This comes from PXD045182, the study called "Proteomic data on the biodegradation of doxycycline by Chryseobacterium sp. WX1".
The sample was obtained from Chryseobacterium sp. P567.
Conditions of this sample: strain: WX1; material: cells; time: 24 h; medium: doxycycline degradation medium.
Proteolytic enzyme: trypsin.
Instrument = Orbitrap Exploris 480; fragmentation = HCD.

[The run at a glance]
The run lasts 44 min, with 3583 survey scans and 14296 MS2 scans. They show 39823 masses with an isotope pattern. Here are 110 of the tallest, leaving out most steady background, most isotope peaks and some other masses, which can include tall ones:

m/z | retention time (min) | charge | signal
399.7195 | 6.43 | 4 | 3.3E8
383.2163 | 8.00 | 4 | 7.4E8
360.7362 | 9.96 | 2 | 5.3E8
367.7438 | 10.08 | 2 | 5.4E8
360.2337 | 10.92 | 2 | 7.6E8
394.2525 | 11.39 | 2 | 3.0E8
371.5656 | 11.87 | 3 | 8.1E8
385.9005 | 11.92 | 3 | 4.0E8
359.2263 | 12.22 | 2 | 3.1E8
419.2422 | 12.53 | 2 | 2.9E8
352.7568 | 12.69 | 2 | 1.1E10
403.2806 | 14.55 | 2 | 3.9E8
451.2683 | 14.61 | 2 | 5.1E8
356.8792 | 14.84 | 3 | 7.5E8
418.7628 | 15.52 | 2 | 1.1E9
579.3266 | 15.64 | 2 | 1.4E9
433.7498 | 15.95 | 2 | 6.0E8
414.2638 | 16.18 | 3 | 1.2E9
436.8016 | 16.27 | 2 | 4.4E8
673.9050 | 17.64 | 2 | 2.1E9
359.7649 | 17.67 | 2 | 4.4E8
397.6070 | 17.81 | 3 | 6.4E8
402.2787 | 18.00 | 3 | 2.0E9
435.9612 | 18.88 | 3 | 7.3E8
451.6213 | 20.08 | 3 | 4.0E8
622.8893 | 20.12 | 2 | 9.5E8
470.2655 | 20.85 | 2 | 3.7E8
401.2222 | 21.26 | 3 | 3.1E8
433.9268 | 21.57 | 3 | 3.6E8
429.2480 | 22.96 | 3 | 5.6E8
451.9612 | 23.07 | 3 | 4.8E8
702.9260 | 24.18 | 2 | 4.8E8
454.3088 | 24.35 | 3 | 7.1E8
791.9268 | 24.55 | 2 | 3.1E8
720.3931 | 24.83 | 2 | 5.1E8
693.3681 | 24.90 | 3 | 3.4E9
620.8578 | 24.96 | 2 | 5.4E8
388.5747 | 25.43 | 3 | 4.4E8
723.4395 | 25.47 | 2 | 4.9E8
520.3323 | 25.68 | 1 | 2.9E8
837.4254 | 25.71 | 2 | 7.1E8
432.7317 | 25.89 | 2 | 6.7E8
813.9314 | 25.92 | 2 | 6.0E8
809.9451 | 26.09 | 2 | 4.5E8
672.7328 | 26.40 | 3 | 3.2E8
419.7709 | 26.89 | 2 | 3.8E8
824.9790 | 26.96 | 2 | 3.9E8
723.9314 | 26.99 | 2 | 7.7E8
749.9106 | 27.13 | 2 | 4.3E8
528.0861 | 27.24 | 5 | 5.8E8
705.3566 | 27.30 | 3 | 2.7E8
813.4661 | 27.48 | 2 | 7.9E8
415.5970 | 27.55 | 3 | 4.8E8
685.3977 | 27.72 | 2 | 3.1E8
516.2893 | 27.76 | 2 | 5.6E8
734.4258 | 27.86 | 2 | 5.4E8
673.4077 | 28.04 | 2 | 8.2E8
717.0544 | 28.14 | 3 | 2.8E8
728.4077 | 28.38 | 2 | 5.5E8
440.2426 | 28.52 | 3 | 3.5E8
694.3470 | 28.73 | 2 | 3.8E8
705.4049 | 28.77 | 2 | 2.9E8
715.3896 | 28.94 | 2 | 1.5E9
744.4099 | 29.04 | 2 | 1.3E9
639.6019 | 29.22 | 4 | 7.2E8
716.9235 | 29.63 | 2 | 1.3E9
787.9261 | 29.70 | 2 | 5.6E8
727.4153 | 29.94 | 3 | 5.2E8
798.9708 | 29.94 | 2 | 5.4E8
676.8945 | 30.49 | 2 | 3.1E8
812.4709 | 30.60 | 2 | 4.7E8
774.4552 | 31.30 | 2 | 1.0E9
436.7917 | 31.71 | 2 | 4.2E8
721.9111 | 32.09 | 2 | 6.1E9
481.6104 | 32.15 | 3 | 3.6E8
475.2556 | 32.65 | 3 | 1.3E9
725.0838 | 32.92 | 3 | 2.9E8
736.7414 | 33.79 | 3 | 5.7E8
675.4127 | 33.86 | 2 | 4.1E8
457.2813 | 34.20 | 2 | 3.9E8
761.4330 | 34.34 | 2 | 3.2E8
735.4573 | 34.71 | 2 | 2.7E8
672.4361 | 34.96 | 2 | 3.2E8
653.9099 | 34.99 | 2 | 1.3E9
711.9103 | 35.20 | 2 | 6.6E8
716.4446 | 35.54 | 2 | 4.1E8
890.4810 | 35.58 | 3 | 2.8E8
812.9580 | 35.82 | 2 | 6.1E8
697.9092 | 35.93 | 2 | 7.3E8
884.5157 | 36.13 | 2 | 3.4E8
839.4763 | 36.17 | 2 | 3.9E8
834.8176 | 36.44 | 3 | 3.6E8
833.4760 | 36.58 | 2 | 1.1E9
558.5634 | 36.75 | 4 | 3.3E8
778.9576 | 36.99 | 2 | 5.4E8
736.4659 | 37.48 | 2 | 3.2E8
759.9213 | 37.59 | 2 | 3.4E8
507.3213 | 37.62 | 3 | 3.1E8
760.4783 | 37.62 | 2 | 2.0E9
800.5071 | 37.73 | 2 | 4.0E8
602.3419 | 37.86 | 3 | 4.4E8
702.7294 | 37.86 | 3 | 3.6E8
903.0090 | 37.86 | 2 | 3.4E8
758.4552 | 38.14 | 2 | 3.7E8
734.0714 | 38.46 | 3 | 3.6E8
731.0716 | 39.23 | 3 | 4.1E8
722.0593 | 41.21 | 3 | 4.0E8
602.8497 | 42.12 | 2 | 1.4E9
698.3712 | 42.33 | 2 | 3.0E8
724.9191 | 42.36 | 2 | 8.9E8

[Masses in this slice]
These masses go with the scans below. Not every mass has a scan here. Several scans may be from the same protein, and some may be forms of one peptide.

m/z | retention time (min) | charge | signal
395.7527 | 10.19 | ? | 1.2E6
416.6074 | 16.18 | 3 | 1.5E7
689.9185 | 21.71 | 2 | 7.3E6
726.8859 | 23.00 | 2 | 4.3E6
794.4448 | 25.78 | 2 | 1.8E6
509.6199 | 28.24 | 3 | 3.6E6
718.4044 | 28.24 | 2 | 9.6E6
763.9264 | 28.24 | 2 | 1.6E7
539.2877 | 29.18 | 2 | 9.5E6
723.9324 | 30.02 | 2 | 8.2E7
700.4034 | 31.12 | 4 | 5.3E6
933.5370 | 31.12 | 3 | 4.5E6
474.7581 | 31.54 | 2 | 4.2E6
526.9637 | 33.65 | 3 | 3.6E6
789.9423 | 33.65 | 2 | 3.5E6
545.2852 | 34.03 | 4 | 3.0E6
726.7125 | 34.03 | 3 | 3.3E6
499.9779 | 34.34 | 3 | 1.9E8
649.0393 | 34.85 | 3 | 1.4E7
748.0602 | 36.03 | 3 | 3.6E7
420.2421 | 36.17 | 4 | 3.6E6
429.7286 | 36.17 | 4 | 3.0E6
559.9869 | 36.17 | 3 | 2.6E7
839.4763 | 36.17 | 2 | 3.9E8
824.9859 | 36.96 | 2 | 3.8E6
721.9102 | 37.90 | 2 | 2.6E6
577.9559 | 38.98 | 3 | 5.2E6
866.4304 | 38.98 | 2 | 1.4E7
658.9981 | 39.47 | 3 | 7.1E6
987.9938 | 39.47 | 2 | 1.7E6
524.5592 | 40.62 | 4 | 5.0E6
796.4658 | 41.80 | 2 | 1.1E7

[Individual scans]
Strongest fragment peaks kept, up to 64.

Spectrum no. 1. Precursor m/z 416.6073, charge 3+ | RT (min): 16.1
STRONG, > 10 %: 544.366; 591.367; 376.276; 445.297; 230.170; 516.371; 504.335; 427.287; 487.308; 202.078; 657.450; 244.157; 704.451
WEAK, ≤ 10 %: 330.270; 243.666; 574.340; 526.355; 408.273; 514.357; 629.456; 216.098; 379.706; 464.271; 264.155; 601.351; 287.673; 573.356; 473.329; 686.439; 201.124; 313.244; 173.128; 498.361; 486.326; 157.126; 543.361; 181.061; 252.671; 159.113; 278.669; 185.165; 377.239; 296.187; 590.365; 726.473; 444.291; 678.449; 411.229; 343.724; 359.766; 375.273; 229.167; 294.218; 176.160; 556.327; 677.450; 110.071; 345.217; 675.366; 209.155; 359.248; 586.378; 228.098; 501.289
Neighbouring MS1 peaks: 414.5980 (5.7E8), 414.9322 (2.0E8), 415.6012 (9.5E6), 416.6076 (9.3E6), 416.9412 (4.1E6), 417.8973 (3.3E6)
Annotated peaks:
b3: 544.366
y3: 591.367
y1: 376.276
b2: 445.297
intact tag: 230.170
a3: 516.371
y2: 504.335
b2-H2O: 427.287
y2-NH3: 487.308
b4: 657.450
y2-NH3^2+: 244.157
y4: 704.451
a1: 330.270
y3-NH3: 574.340
b3-H2O: 526.355
a4: 629.456
int SQ: 216.098
y3-NH3^2+: 287.673
y3-H2O: 573.356
y4-H2O: 686.439
int LS: 201.124
int LS-CO: 173.128
y2-H2O: 486.326
y2^2+: 252.671
y3^2+: 296.187
b5-H2O: 726.473
y4-H2O^2+: 343.724
y1-NH3: 359.248
Likeliest peptide: K[TMT6plex]SVLSQK[TMT6plex]
Confidence in the match: 0.75
Other possibilities: [TMT6plex]-KSVLSQK[TMT6plex] (0.05)
The site of the modification is ambiguous.

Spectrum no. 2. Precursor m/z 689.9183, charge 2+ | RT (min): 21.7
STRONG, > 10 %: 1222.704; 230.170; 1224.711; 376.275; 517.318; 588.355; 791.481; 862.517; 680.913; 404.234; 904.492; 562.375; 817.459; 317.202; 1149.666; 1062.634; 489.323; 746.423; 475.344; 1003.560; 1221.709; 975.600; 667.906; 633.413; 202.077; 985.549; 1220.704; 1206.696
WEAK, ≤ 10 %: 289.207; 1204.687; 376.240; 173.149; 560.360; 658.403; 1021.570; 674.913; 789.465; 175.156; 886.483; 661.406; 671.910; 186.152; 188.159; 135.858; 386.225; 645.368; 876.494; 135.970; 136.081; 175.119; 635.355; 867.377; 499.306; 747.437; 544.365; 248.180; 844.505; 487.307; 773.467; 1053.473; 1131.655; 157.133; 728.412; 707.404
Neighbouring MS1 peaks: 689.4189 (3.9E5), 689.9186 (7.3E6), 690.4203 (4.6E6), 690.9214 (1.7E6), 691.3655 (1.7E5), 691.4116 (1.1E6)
Annotated peaks:
intact tag: 230.170
y1: 376.275
b3: 517.318
b4: 588.355
y6: 791.481
y7: 862.517
precursor-H2O^2+: 680.913
b2: 404.234
b8: 904.492
b1: 317.202
y9: 1062.634
a3: 489.323
b6: 746.423
y2: 475.344
b9: 1003.560
y8: 975.600
y4: 633.413
b9-H2O: 985.549
a1: 289.207
a2: 376.240
a4: 560.360
b8-H2O: 886.483
b2-H2O: 386.225
a8: 876.494
b3-H2O: 499.306
y7-H2O: 844.505
y6-H2O: 773.467
b6-H2O: 728.412
Likeliest peptide: [TMT6plex]-SSLATGTGVK[TMT6plex]
Confidence in the match: 0.99

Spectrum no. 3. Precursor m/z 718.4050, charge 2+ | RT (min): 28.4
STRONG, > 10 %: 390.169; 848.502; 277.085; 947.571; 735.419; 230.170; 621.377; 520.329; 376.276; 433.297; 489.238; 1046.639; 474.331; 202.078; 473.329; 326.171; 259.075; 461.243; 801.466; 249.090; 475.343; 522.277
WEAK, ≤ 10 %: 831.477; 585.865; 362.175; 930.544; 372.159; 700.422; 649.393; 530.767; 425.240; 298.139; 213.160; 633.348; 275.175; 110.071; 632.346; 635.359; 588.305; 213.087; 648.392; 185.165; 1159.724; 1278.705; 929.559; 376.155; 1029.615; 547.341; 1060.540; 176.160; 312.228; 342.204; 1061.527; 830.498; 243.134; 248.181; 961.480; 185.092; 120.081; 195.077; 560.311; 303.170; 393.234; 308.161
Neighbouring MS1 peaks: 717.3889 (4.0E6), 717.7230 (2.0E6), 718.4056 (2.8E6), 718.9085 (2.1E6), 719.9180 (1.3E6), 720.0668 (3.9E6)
Annotated peaks:
b3: 390.169
y6: 848.502
b2: 277.085
y7: 947.571
y5: 735.419
intact tag: 230.170
y4: 621.377
y3: 520.329
y1: 376.276
y2: 433.297
b4: 489.238
y8: 1046.639
b3-CH4SO: 326.171
b2-H2O: 259.075
a4: 461.243
a2: 249.090
y6-NH3: 831.477
a3: 362.175
y7-NH3: 930.544
b3-H2O: 372.159
b4-CH4SO: 425.240
int LV: 213.160
b5: 588.305
b2-CH4SO: 213.087
int LV-CO: 185.165
y9: 1159.724
y7-H2O: 929.559
y8-NH3: 1029.615
b10: 1060.540
int LVV: 312.228
int ELV: 342.204
y6-H2O: 830.498
int EL: 243.134
a5: 560.311
Likeliest peptide: M[Oxidation]ELVVLNTSGK[TMT6plex]
Confidence in the match: 0.99

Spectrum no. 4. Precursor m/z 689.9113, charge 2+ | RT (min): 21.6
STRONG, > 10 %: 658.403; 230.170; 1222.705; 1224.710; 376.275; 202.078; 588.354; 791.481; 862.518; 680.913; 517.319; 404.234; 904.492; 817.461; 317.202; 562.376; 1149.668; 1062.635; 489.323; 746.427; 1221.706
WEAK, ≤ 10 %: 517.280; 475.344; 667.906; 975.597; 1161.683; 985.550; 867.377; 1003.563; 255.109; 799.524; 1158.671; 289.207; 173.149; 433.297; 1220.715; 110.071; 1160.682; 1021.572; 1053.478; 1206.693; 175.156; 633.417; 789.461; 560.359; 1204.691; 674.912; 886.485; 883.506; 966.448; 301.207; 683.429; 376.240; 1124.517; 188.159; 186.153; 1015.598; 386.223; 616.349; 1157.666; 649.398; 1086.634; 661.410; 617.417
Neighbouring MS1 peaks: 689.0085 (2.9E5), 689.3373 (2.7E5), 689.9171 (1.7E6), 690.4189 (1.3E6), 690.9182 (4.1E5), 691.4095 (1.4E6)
The same precursor as scan 2 and at about the same time. Recurring here: scan 2's b9, y1, y2, y4, y6, y7, y8 and y9.
Annotated peaks:
intact tag: 230.170
y1: 376.275
b4: 588.354
y6: 791.481
y7: 862.518
precursor-H2O^2+: 680.913
b3: 517.319
b2: 404.234
b8: 904.492
b1: 317.202
y9: 1062.635
a3: 489.323
b6: 746.427
y2: 475.344
y8: 975.597
b9-H2O: 985.550
b9: 1003.563
a1: 289.207
y4: 633.417
a4: 560.359
b8-H2O: 886.485
a2: 376.240
b2-H2O: 386.223
Likeliest peptide: [TMT6plex]-SSLATGTGVK[TMT6plex]
Confidence in the match: 0.90

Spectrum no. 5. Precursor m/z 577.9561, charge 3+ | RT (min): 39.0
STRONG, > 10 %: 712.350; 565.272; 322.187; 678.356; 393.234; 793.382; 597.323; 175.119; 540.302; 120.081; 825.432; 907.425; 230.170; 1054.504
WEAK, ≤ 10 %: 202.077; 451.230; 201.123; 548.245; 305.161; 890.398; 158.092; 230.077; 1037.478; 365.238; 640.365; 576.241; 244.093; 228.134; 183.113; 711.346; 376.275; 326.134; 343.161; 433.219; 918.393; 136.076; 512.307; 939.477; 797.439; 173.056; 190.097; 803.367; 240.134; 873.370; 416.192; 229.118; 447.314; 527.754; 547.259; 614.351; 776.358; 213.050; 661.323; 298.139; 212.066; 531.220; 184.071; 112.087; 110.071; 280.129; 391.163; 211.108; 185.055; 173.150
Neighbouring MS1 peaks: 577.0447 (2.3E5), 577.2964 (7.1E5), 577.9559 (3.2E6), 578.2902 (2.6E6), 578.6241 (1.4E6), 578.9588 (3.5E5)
Annotated peaks:
b4: 712.350
y4: 565.272
y2: 322.187
y5: 678.356
b1: 393.234
y6: 793.382
b3: 597.323
y1: 175.119
b2: 540.302
immonium F: 120.081
b5: 825.432
y7: 907.425
intact tag: 230.170
b7: 1054.504
y3: 451.230
int DL-CO: 201.123
y4-NH3: 548.245
y2-NH3: 305.161
y7-NH3: 890.398
y1-NH3: 158.092
int ND: 230.077
b7-NH3: 1037.478
a1: 365.238
int NE: 244.093
int LN: 228.134
int DLN: 343.161
y3-H2O: 433.219
immonium Y: 136.076
a2: 512.307
b6: 939.477
a5: 797.439
int GD: 173.056
int DL: 229.118
y4-H2O: 547.259
y6-NH3: 776.358
immonium R-NH3: 112.087
int NEF: 391.163
Likeliest peptide: [TMT6plex]-YFGDLNDLNEFR
Confidence in the match: 0.99

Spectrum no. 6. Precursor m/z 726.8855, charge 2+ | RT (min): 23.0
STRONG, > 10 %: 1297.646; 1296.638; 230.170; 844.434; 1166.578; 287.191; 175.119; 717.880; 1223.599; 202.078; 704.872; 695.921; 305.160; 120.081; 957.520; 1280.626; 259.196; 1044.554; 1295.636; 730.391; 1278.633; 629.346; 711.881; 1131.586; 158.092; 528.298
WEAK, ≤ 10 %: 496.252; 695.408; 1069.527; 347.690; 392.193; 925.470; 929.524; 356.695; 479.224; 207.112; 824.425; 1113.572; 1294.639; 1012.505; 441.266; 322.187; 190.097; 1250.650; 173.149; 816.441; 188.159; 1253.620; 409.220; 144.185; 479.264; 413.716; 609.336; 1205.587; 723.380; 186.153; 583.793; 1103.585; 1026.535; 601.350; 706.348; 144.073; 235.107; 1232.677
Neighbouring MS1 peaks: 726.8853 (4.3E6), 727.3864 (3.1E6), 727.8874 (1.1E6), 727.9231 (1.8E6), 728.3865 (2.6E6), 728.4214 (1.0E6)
Annotated peaks:
intact tag: 230.170
b7: 844.434
y11: 1166.578
b1: 287.191
y1: 175.119
precursor-H2O^2+: 717.880
y2-NH3: 305.160
immonium F: 120.081
b8: 957.520
a1: 259.196
b9: 1044.554
b6: 730.391
b5: 629.346
b10: 1131.586
y1-NH3: 158.092
b4: 528.298
y4: 496.252
y10: 1069.527
y3-NH3: 392.193
y8: 925.470
a8: 929.524
y4-NH3: 479.224
int SF-CO: 207.112
y7: 824.425
b10-H2O: 1113.572
y9: 1012.505
b3: 441.266
y2: 322.187
a7: 816.441
y3: 409.220
y5: 609.336
y6: 723.380
y11^2+: 583.793
a10: 1103.585
b9-H2O: 1026.535
a5: 601.350
y6-NH3: 706.348
int SF: 235.107
Likeliest peptide: [TMT6plex]-GPGSTTNISSFR
Confidence in the match: 0.99

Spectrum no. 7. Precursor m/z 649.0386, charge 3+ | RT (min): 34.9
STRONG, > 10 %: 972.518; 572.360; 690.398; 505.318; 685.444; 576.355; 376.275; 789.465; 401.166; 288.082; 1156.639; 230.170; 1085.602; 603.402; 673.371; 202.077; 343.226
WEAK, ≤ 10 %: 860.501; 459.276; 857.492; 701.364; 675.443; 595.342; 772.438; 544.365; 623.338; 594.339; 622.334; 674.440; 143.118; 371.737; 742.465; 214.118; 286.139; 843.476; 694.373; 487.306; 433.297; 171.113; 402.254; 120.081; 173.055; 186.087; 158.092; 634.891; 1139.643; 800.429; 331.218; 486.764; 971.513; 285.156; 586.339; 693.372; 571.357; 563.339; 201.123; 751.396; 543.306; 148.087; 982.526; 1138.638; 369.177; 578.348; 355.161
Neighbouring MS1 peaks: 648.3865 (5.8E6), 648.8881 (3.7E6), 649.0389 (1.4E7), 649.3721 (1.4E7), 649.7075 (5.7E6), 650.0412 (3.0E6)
Annotated peaks:
b8: 972.518
b4: 572.360
y4: 690.398
y2: 505.318
b5: 685.444
y3: 576.355
y1: 376.275
y5: 789.465
int LGDD: 401.166
int GDD: 288.082
b10: 1156.639
intact tag: 230.170
b9: 1085.602
y4-NH3: 673.371
y6: 860.501
b3: 459.276
b7: 857.492
a4: 544.365
int GI-CO: 143.118
b6: 742.465
int VN: 214.118
int LGD: 286.139
y6-NH3: 843.476
y2-H2O: 487.306
int GI: 171.113
b2: 402.254
int GD: 173.055
int NA: 186.087
int NA-CO: 158.092
b1: 331.218
int AVN: 285.156
b10-H2O: 1138.638
Likeliest peptide: [TMT6plex]-TAGILGDDLAVNAEK[TMT6plex]
Confidence in the match: 0.99

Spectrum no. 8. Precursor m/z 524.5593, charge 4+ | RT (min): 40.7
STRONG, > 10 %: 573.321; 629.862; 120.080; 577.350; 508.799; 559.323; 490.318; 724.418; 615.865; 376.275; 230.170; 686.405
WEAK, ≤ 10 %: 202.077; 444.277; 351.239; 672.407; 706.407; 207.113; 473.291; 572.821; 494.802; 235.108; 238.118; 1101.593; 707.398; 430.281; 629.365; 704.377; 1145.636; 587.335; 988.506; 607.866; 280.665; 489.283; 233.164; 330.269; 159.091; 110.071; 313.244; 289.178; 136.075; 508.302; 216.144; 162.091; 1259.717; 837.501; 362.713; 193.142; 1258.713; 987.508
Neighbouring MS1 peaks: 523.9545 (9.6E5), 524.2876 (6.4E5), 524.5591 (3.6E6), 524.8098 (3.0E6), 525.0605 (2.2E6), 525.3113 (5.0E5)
Annotated peaks:
b5^2+: 573.321
b6^2+: 629.862
immonium F: 120.080
y3: 577.350
b4^2+: 508.799
y2: 490.318
y4: 724.418
y1: 376.275
intact tag: 230.170
b7^2+: 686.405
b3^2+: 444.277
b2^2+: 351.239
y4-H2O: 706.407
int FS-CO: 207.113
y2-NH3: 473.291
int FS: 235.108
y4-NH3: 707.398
b5: 1145.636
y3-NH3^2+: 280.665
immonium W: 159.091
y3^2+: 289.178
b6 13C: 1259.717
y5: 837.501
y4^2+: 362.713
b6: 1258.713
Likeliest peptide: [TMT6plex]-NK[TMT6plex]WEELIFSNK[TMT6plex]
Confidence in the match: 0.99

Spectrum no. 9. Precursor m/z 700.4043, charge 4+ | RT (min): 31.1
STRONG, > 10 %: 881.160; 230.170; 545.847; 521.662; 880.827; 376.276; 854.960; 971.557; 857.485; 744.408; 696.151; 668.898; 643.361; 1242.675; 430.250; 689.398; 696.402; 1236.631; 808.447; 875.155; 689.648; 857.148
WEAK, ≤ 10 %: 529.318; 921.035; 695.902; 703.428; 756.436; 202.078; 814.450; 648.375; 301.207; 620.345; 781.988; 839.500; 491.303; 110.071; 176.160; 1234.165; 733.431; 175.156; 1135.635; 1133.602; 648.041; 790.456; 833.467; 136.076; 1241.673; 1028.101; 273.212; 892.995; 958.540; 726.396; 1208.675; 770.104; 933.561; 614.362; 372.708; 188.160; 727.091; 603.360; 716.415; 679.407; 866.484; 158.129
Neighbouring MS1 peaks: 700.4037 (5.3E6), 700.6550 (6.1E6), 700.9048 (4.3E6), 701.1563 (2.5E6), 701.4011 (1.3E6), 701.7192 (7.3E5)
Annotated peaks:
intact tag: 230.170
y5^2+: 545.847
y7^3+: 521.662
y1: 376.276
b11^2+: 854.960
y10^2+: 971.557
b6: 857.485
b5: 744.408
precursor-NH3^4+: 696.151
b4: 643.361
b2: 430.250
b12^3+: 689.398
precursor-NH3^4+ 13C: 696.402
b9: 1236.631
b15^3+: 808.447
b3: 529.318
y9^2+: 921.035
precursor-H2O^4+: 695.902
y10^3+ 13C: 648.375
b1: 301.207
y3: 620.345
y7^2+: 781.988
y8^2+: 839.500
y2: 491.303
y4: 733.431
y13^2+: 1135.635
y10^3+: 648.041
y14^3+: 790.456
y15^3+: 833.467
immonium Y: 136.076
y11^2+: 1028.101
a1: 273.212
b7: 958.540
b5-H2O: 726.396
b14^3+: 770.104
y9^3+: 614.362
b13^3+: 727.091
y6^2+: 603.360
a5: 716.415
Likeliest peptide: [TMT6plex]-AEVNTITYDK[TMT6plex]DK[TMT6plex]IEDK[TMT6plex]
Confidence in the match: 0.99

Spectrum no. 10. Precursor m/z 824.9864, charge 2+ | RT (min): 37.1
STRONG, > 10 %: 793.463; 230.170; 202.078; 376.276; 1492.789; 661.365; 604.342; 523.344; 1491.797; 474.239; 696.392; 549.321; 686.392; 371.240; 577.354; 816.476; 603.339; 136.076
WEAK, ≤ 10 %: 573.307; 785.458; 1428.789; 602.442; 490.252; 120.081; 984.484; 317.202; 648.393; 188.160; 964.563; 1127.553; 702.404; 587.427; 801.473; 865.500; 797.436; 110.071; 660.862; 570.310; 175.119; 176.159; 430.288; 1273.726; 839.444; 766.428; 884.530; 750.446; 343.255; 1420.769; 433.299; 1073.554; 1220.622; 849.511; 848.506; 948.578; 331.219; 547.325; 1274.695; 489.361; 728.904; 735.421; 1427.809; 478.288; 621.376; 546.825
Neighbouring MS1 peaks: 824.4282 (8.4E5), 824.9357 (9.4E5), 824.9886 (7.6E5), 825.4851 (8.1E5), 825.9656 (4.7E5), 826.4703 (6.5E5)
Relative to scan 3, this peptide measures about 213.16 Da heavier. Recurring here: scan 3's y1, y2, y4, y5 and y6. Shifted by that mass: scan 3's b2 to 490.252, b3 to 603.339, b4 to 702.404, b5 to 801.473.
Annotated peaks:
intact tag: 230.170
y1: 376.276
y4-NH3: 604.342
precursor-NH3^2+: 816.476
b3: 603.339
b2: 490.252
b4: 702.404
b5: 801.473
y2: 433.299
y6 13C: 849.511
y6: 848.506
y5: 735.421
y4: 621.376
Likeliest peptide: [TMT6plex]-MELVVLNTSGK[TMT6plex]
Confidence in the match: 0.99

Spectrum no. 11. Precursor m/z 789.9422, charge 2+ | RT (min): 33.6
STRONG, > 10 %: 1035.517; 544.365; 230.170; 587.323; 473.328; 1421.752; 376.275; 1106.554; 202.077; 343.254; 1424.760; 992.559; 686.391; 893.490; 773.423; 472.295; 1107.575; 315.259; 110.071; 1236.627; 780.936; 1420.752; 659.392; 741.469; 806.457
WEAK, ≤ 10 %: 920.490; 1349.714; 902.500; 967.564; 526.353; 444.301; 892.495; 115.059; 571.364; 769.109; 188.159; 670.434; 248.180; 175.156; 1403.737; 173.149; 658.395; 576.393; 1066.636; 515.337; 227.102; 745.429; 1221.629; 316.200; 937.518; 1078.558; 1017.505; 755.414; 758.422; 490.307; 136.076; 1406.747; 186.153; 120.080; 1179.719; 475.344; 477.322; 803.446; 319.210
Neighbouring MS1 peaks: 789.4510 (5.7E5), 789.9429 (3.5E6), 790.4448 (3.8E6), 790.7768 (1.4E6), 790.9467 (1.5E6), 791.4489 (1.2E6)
Annotated peaks:
b7: 1035.517
y3: 544.365
intact tag: 230.170
b3: 587.323
y2: 473.328
y1: 376.275
b8: 1106.554
b1: 343.254
y7: 992.559
b4: 686.391
y6: 893.490
b5: 773.423
b2: 472.295
a1: 315.259
y9: 1236.627
precursor-H2O^2+: 780.936
y4: 659.392
y5: 806.457
b6: 920.490
y3-H2O: 526.353
a2: 444.301
a6: 892.495
a4: 658.395
a5: 745.429
a8: 1078.558
b7-H2O: 1017.505
b5-H2O: 755.414
immonium F: 120.080
Likeliest peptide: [TMT6plex]-LEDVSFDAPK[TMT6plex]
Confidence in the match: 0.99

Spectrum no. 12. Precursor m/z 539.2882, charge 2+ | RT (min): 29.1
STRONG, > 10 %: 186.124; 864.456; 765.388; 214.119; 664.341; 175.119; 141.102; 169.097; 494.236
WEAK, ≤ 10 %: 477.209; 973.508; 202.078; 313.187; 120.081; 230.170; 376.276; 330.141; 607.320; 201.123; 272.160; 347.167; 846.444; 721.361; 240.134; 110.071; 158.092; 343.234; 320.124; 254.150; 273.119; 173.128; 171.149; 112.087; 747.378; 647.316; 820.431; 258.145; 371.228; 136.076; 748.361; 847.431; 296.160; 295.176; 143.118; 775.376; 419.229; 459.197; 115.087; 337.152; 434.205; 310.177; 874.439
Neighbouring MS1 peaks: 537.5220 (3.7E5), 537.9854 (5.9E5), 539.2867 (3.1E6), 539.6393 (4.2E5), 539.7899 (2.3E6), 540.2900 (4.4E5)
Annotated peaks:
a2: 186.124
y8: 864.456
y7: 765.388
b2: 214.119
y6: 664.341
y1: 175.119
y4: 494.236
y4-NH3: 477.209
b3: 313.187
immonium F: 120.081
y3-NH3: 330.141
y5: 607.320
int VT: 201.123
int TGI: 272.160
y3: 347.167
y8-H2O: 846.444
int VTG-H2O: 240.134
y1-NH3: 158.092
int FGD: 320.124
int TGI-H2O: 254.150
y2-NH3: 273.119
int VT-CO: 173.128
immonium R-NH3: 112.087
y7-H2O: 747.378
y6-NH3: 647.316
int VTG: 258.145
int VTGI: 371.228
y7-NH3: 748.361
y8-NH3: 847.431
b3-NH3: 296.160
b3-H2O: 295.176
int TGIF: 419.229
Likeliest peptide: NVVTGIFGDR
Confidence in the match: 0.99

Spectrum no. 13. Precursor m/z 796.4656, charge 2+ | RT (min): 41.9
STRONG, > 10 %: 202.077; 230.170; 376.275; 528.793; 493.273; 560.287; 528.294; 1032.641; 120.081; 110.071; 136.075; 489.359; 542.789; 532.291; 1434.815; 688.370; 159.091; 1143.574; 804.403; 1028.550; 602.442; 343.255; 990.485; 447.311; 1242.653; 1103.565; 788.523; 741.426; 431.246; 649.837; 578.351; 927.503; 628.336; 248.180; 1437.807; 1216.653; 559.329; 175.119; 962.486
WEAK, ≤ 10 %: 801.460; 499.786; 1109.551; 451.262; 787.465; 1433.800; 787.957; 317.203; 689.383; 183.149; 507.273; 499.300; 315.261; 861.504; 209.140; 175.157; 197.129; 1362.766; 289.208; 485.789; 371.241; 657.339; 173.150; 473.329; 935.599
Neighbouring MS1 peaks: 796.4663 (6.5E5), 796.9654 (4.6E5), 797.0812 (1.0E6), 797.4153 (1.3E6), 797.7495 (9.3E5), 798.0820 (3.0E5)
Annotated peaks:
intact tag: 230.170
y1: 376.275
b3: 560.287
y6: 1032.641
immonium F: 120.081
y2: 489.359
a3: 532.291
immonium W: 159.091
b5: 804.403
y3: 602.442
b6: 990.485
b7: 1103.565
y4: 788.523
b2: 431.246
b8: 1216.653
a6: 962.486
precursor-H2O^2+: 787.465
precursor-NH3^2+: 787.957
b1: 317.203
a1: 289.208
b4: 657.339
Likeliest peptide: [TMT6plex]-SNEPFWLLK[TMT6plex]
Confidence in the match: 0.50
Other possibilities: [TMT6plex]-SNEPFWLIK[TMT6plex] (0.50)
Mass alone cannot separate the I and L versions.

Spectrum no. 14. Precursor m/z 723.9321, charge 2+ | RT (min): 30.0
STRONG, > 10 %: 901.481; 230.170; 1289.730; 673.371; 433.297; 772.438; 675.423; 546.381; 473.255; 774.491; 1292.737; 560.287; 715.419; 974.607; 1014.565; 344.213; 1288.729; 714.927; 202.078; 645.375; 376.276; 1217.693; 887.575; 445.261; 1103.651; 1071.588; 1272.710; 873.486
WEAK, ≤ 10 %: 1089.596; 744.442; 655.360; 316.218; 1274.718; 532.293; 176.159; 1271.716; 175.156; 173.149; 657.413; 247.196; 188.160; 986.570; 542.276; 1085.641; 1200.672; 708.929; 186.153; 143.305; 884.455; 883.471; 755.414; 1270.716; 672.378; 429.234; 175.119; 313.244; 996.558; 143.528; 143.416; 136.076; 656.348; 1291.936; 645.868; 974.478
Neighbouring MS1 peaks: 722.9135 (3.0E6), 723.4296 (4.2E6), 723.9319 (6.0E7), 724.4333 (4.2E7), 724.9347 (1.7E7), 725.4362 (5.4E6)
Annotated peaks:
b6: 901.481
intact tag: 230.170
b4: 673.371
y2: 433.297
b5: 772.438
y4: 675.423
y3: 546.381
b2: 473.255
y5: 774.491
b3: 560.287
precursor-NH3^2+: 715.419
y7: 974.607
b7: 1014.565
b1: 344.213
precursor-H2O^2+: 714.927
a4: 645.375
y1: 376.276
y6: 887.575
a2: 445.261
y8: 1103.651
b8: 1071.588
a6: 873.486
a5: 744.442
b4-H2O: 655.360
a1: 316.218
a3: 532.293
y4-H2O: 657.413
a7: 986.570
b3-H2O: 542.276
y8-H2O: 1085.641
b6-NH3: 884.455
b6-H2O: 883.471
b5-NH3: 755.414
int ESLV: 429.234
b7-H2O: 996.558
b4-NH3: 656.348
Likeliest peptide: [TMT6plex]-NESLVEIGK[TMT6plex]
Confidence in the match: 0.99

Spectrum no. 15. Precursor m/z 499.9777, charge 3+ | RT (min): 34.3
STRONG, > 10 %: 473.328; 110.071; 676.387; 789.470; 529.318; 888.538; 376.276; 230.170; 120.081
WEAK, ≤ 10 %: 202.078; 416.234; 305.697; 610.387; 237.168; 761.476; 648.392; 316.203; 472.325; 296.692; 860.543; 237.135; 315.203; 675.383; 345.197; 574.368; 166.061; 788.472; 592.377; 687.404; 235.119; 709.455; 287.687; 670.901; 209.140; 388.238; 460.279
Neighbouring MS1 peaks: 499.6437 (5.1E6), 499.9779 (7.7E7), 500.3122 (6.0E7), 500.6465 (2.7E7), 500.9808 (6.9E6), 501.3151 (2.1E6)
Annotated peaks:
y2: 473.328
immonium H: 110.071
b4: 676.387
b5: 789.470
b3: 529.318
b6: 888.538
y1: 376.276
intact tag: 230.170
immonium F: 120.081
b2: 416.234
y3^2+: 305.697
y3: 610.387
y2^2+: 237.168
a5: 761.476
a4: 648.392
a6: 860.543
int VH: 237.135
b1: 345.197
y3-H2O: 592.377
int HP: 235.119
y4: 709.455
int VH-CO: 209.140
a2: 388.238
Likeliest peptide: [TMT6plex]-DALFLVHPK[TMT6plex]
Confidence in the match: 0.99

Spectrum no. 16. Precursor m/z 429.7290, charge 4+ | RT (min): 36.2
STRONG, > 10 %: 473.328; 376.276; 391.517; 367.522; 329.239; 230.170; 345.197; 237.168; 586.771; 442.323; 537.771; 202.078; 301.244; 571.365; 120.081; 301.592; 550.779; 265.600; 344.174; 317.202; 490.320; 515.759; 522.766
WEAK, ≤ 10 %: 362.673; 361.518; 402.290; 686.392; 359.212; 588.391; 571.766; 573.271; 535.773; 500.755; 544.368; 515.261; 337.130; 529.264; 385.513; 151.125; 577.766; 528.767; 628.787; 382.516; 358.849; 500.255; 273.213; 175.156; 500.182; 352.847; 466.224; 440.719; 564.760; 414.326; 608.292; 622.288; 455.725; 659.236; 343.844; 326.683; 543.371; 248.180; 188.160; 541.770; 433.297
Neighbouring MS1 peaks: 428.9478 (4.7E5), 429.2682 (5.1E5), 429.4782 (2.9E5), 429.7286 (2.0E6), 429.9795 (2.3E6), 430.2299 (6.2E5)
Annotated peaks: nothing assigned
Likeliest peptide: not identified

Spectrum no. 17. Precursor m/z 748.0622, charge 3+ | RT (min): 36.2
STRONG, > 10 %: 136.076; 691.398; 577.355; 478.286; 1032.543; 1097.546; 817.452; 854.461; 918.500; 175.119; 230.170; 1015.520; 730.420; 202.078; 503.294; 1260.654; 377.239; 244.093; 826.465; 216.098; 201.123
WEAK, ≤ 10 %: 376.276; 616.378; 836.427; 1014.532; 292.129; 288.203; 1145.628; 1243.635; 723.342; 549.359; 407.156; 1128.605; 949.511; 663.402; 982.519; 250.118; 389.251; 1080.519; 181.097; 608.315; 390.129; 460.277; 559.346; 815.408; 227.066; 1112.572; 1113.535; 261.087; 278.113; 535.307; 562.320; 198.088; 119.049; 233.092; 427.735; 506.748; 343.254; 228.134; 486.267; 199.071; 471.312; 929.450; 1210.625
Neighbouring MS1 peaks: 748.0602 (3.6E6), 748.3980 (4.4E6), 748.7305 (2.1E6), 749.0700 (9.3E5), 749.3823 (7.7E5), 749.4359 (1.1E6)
Annotated peaks:
immonium Y: 136.076
b4: 691.398
b3: 577.355
b2: 478.286
y9: 1032.543
b7: 1097.546
y7: 817.452
b5: 854.461
y8: 918.500
y1: 175.119
intact tag: 230.170
y9-NH3: 1015.520
y6: 730.420
y4: 503.294
y11: 1260.654
b1: 377.239
int QD: 244.093
a5: 826.465
int NT: 216.098
int TV: 201.123
y5: 616.378
y9-H2O: 1014.532
int YQ: 292.129
y2: 288.203
y10: 1145.628
y11-NH3: 1243.635
a3: 549.359
int YQD: 407.156
y10-NH3: 1128.605
a4: 663.402
b6: 982.519
int NY-CO: 250.118
y3: 389.251
b7-NH3: 1080.519
b2-H2O: 460.277
b3-H2O: 559.346
int NY: 278.113
int NT-H2O: 198.088
int LN: 228.134
y4-NH3: 486.267
b8: 1210.625
Likeliest peptide: [TMT6plex]-FTVNYQDLNTSNLNTIR
Confidence in the match: 0.99

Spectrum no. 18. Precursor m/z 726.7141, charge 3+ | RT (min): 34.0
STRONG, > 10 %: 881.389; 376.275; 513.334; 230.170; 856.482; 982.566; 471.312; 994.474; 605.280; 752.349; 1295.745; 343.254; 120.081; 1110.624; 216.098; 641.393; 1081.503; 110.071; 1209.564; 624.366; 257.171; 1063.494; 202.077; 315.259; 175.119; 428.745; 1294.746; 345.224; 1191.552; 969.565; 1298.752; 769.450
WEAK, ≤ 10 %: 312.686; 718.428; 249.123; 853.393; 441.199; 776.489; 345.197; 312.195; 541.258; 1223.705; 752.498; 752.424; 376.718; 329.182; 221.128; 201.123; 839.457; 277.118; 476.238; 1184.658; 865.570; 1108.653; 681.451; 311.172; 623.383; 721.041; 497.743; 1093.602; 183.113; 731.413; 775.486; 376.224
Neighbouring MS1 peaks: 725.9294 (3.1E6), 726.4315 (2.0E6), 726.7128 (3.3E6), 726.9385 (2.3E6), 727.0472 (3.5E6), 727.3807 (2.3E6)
Annotated peaks:
b5: 881.389
y1: 376.275
y2: 513.334
intact tag: 230.170
y5: 856.482
b6: 994.474
b3: 605.280
b4: 752.349
immonium F: 120.081
int SQ: 216.098
y3: 641.393
b7: 1081.503
immonium H: 110.071
b8: 1209.564
y3-NH3: 624.366
y2^2+: 257.171
b7-H2O: 1063.494
y5^2+: 428.745
b8-H2O: 1191.552
y6: 969.565
y4: 769.450
y3-NH3^2+: 312.686
int EF-CO: 249.123
a5: 853.393
b1: 345.197
y4-NH3: 752.424
y4-NH3^2+: 376.718
int ISQ: 329.182
int IS: 201.123
y5-NH3: 839.457
int EF: 277.118
b2: 476.238
y8: 1184.658
int ISQ-H2O: 311.172
y3-H2O: 623.383
precursor-NH3^3+: 721.041
int IS-H2O: 183.113
Likeliest peptide: [TMT6plex]-DMEFEISQISQQHK[TMT6plex]
Confidence in the match: 0.99

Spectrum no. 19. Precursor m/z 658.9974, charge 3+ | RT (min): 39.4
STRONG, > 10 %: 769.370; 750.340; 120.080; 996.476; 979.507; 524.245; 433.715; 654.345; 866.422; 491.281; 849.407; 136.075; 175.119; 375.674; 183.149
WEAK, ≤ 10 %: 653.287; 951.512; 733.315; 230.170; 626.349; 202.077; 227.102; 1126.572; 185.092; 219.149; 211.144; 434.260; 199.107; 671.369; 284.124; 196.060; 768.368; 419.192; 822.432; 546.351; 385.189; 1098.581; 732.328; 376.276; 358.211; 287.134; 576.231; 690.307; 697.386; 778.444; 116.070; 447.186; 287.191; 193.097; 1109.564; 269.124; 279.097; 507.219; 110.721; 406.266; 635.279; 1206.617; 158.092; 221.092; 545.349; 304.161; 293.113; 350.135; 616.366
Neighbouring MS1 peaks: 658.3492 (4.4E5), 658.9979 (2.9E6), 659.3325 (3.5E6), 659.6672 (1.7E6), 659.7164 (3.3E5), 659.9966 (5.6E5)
Annotated peaks:
b5: 769.370
y6: 750.340
immonium F: 120.080
y8: 996.476
b7: 979.507
y4: 524.245
b4: 654.345
b6: 866.422
b3: 491.281
y7: 849.407
immonium Y: 136.075
y1: 175.119
y6^2+: 375.674
int PI-CO: 183.149
y5: 653.287
a7: 951.512
y6-NH3: 733.315
intact tag: 230.170
a4: 626.349
int PE: 227.102
b8: 1126.572
int PI: 211.144
b2: 434.260
int PE-CO: 199.107
int PEG: 284.124
a8: 1098.581
y6-H2O: 732.328
int PIF: 358.211
y2-NH3: 287.134
int PEGYE: 576.231
int PEGY: 447.186
b1: 287.191
int GY-CO: 193.097
y9: 1109.564
int YD: 279.097
y4-NH3: 507.219
a2: 406.266
y5-H2O: 635.279
y10: 1206.617
y1-NH3: 158.092
int GY: 221.092
y2: 304.161
int YE: 293.113
int EGY: 350.135
Likeliest peptide: [TMT6plex]-GFGYDPIFVPEGYER
Confidence in the match: 0.99

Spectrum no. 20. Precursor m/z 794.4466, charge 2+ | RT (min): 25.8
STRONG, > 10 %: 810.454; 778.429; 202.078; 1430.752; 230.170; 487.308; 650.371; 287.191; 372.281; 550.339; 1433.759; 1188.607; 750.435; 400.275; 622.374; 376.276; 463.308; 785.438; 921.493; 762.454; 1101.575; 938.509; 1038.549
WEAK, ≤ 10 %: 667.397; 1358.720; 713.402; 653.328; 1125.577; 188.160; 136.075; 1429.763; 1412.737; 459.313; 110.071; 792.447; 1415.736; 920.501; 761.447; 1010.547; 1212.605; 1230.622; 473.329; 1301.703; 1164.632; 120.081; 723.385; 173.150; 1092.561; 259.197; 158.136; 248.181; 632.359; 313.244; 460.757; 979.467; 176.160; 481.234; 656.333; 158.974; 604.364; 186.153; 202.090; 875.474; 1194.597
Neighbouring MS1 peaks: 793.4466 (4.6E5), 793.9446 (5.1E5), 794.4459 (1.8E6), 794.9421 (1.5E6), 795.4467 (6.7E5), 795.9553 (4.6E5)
Annotated peaks:
y5: 810.454
b5: 778.429
intact tag: 230.170
b3: 487.308
b4: 650.371
b1: 287.191
a2: 372.281
y3: 550.339
y8: 1188.607
a5: 750.435
b2: 400.275
a4: 622.374
y1: 376.276
y2: 463.308
precursor-H2O^2+: 785.438
y6-NH3: 921.493
y7: 1101.575
y6: 938.509
b7: 1038.549
y4: 713.402
b8: 1125.577
immonium Y: 136.075
a3: 459.313
y5-H2O: 792.447
y6-H2O: 920.501
a7: 1010.547
b9: 1212.605
y9: 1301.703
a1: 259.197
b4-H2O: 632.359
y6-H2O^2+: 460.757
b6: 875.474
b9-H2O: 1194.597
Likeliest peptide: [TMT6plex]-GISYQPYSSK[TMT6plex]
Confidence in the match: 0.45
Other possibilities: [TMT6plex]-GLSYQPYSSK[TMT6plex] (0.45)
Mass alone cannot separate the I and L versions.

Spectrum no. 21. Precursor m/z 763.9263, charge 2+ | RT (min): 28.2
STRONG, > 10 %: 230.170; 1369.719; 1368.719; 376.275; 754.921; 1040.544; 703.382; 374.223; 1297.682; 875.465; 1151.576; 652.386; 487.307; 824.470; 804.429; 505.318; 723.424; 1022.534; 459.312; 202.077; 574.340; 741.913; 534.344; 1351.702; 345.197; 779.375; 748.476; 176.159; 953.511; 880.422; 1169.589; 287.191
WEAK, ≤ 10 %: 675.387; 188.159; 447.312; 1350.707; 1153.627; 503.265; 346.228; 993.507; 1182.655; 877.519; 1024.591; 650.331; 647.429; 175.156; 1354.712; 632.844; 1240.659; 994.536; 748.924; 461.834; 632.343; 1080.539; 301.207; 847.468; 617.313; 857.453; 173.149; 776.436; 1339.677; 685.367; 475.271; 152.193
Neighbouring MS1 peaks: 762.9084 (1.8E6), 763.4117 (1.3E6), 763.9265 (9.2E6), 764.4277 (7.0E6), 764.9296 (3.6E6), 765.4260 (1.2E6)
Annotated peaks:
intact tag: 230.170
y1: 376.275
precursor-H2O^2+: 754.921
y7: 1040.544
b5: 703.382
b2: 374.223
b7: 875.465
b9: 1151.576
y3: 652.386
b3: 487.307
y5: 824.470
b6: 804.429
y2: 505.318
y4: 723.424
b8: 1022.534
a3: 459.312
b4: 574.340
y6: 953.511
b1: 287.191
a5: 675.387
y8: 1153.627
a2: 346.228
y9: 1240.659
a8: 994.536
a7: 847.468
b7-H2O: 857.453
a6: 776.436
b5-H2O: 685.367
Likeliest peptide: [TMT6plex]-GSISETAFEK[TMT6plex]
Confidence in the match: 0.99

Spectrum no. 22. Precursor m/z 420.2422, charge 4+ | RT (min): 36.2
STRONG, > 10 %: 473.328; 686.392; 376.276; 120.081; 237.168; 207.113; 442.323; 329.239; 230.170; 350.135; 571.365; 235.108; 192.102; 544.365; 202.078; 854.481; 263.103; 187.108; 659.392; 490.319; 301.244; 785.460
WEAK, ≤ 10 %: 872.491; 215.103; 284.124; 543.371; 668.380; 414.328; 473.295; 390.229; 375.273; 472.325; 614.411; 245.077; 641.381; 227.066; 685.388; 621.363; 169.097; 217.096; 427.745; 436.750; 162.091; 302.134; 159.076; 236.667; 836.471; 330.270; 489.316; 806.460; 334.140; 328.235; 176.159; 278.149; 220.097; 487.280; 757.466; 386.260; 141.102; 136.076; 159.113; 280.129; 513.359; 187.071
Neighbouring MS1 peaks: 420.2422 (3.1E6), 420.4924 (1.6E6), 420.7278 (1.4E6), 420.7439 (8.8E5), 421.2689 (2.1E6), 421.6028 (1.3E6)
Relative to scan 11, this peptide measures about 99.07 Da heavier. The peaks in common include scan 11's y1, y2, y3, y4 and y5. Shifted by that mass: that scan's b1 to 442.323 (b2 here), b2 to 571.365 (b3 here), b3 to 686.392 (b4 here), b4 to 785.460 (b5 here), b5 to 872.491 (b6 here).
Annotated peaks:
y2: 473.328
b4: 686.392
y1: 376.276
immonium F: 120.081
y2^2+: 237.168
int SF-CO: 207.113
b2: 442.323
b1: 329.239
intact tag: 230.170
int SFD: 350.135
b3: 571.365
int SF: 235.108
y3: 544.365
b6-H2O: 854.481
int FD: 263.103
int VS: 187.108
y4: 659.392
a1: 301.244
b5: 785.460
b6: 872.491
int DV: 215.103
int DAP: 284.124
a3: 543.371
b4-H2O: 668.380
a2: 414.328
int ED: 245.077
y4-H2O: 641.381
int ED-H2O: 227.066
int AP: 169.097
int SF-H2O: 217.096
int DVS: 302.134
int DA-CO: 159.076
y5: 806.460
int FDA: 334.140
a5: 757.466
int AP-CO: 141.102
int VS-CO: 159.113
int DA: 187.071
Likeliest peptide: [TMT6plex]-VLEDVSFDAPK[TMT6plex]
Confidence in the match: 0.99

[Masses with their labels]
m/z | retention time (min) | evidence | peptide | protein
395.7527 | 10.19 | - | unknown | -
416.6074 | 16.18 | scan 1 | K[TMT6plex]SVLSQK[TMT6plex] (uncertain) | rplD, if the peptide is right
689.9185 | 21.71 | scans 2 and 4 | [TMT6plex]-SSLATGTGVK[TMT6plex] | T9SS type A sorting domain-containing protein (A0A411DQD8)
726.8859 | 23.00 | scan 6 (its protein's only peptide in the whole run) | [TMT6plex]-GPGSTTNISSFR | GMC family oxidoreductase (A0A411DHJ1) (rests on one peptide)
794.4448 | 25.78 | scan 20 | [TMT6plex]-GISYQPYSSK[TMT6plex] (I or L uncertain) | Outer membrane protein transport protein (OMPP1/FadL/TodX) (A0A411DIS5)
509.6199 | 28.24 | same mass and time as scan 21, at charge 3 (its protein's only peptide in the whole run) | [TMT6plex]-GSISETAFEK[TMT6plex] | a variant or close relative of lnt (rests on one peptide)
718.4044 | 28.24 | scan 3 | M[Oxidation]ELVVLNTSGK[TMT6plex] | rplD
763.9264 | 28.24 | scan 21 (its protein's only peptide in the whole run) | [TMT6plex]-GSISETAFEK[TMT6plex] | a variant or close relative of lnt (rests on one peptide)
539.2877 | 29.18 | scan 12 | NVVTGIFGDR | TROVE domain-containing protein (A0AAD0YVD6)
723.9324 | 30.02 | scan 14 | [TMT6plex]-NESLVEIGK[TMT6plex] | Uncharacterized protein (A0A411DM96)
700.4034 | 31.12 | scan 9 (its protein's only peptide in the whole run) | [TMT6plex]-AEVNTITYDK[TMT6plex]DK[TMT6plex]IEDK[TMT6plex] | DNA-directed RNA polymerase subunit omega (A0A1Z3W5T2) (rests on one peptide)
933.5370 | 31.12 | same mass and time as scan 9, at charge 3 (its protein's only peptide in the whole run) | [TMT6plex]-AEVNTITYDK[TMT6plex]DK[TMT6plex]IEDK[TMT6plex] | DNA-directed RNA polymerase subunit omega (A0A1Z3W5T2) (rests on one peptide)
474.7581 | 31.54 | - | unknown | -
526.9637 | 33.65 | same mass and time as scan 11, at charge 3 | [TMT6plex]-LEDVSFDAPK[TMT6plex] | rplD
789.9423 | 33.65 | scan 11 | [TMT6plex]-LEDVSFDAPK[TMT6plex] | rplD
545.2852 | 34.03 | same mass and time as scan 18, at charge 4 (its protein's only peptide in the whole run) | [TMT6plex]-DMEFEISQISQQHK[TMT6plex] | LysR family transcriptional regulator (A0A411DLV1) (rests on one peptide)
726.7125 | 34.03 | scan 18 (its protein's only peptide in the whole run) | [TMT6plex]-DMEFEISQISQQHK[TMT6plex] | LysR family transcriptional regulator (A0A411DLV1) (rests on one peptide)
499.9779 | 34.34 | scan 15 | [TMT6plex]-DALFLVHPK[TMT6plex] | TROVE domain-containing protein (A0AAD0YVD6)
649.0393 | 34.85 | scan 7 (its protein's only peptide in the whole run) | [TMT6plex]-TAGILGDDLAVNAEK[TMT6plex] | DUF808 domain-containing protein (A0A1Z3VXQ1) (rests on one peptide)
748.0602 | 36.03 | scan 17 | [TMT6plex]-FTVNYQDLNTSNLNTIR | Uncharacterized protein (A0A411DM96)
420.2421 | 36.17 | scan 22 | [TMT6plex]-VLEDVSFDAPK[TMT6plex] | rplD
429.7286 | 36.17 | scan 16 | unknown | -
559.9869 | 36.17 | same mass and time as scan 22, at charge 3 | [TMT6plex]-VLEDVSFDAPK[TMT6plex] | rplD
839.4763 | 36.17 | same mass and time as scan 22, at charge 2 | [TMT6plex]-VLEDVSFDAPK[TMT6plex] | rplD
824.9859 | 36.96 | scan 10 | [TMT6plex]-MELVVLNTSGK[TMT6plex] | rplD
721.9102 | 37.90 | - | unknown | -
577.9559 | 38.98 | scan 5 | [TMT6plex]-YFGDLNDLNEFR | Outer membrane protein transport protein (OMPP1/FadL/TodX) (A0A411DIS5)
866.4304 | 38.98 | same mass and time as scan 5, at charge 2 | [TMT6plex]-YFGDLNDLNEFR | Outer membrane protein transport protein (OMPP1/FadL/TodX) (A0A411DIS5)
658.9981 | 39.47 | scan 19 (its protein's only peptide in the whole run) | [TMT6plex]-GFGYDPIFVPEGYER | rdgB (rests on one peptide)
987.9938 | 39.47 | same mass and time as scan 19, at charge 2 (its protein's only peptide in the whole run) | [TMT6plex]-GFGYDPIFVPEGYER | rdgB (rests on one peptide)
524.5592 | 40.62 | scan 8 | [TMT6plex]-NK[TMT6plex]WEELIFSNK[TMT6plex] | TROVE domain-containing protein (A0AAD0YVD6)
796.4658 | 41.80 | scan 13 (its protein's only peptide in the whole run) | [TMT6plex]-SNEPFWLLK[TMT6plex] (I or L uncertain) | FAD-binding oxidoreductase (A0AAD1DXK2) (rests on one peptide)

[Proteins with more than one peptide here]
- Scans 3, 10, 11 and 22: 3 peptides of Large ribosomal subunit protein uL4 (rplD, A0A411DNH6, Chryseobacterium indologenes). These scans cover residues 1-11 and 125-135 of its 209 residues. Scan 1 may belong here too.
- Scans 5 and 20: 2 peptides of Outer membrane protein transport protein (OMPP1/FadL/TodX) (EU348_03500, A0A411DIS5, Chryseobacterium indologenes). These scans cover residues 119-128 and 179-190 of its 437 residues.
- Scans 8, 12 and 15: 3 peptides of TROVE domain-containing protein (EG352_19395, A0AAD0YVD6, Chryseobacterium indologenes). These scans cover residues 169-177, 225-235 and 362-371 of its 505 residues.
- Scans 14 and 17: 2 peptides of Uncharacterized protein (EU348_09955, A0A411DM96, Chryseobacterium indologenes). These scans cover residues 25-33 and 46-62 of its 186 residues.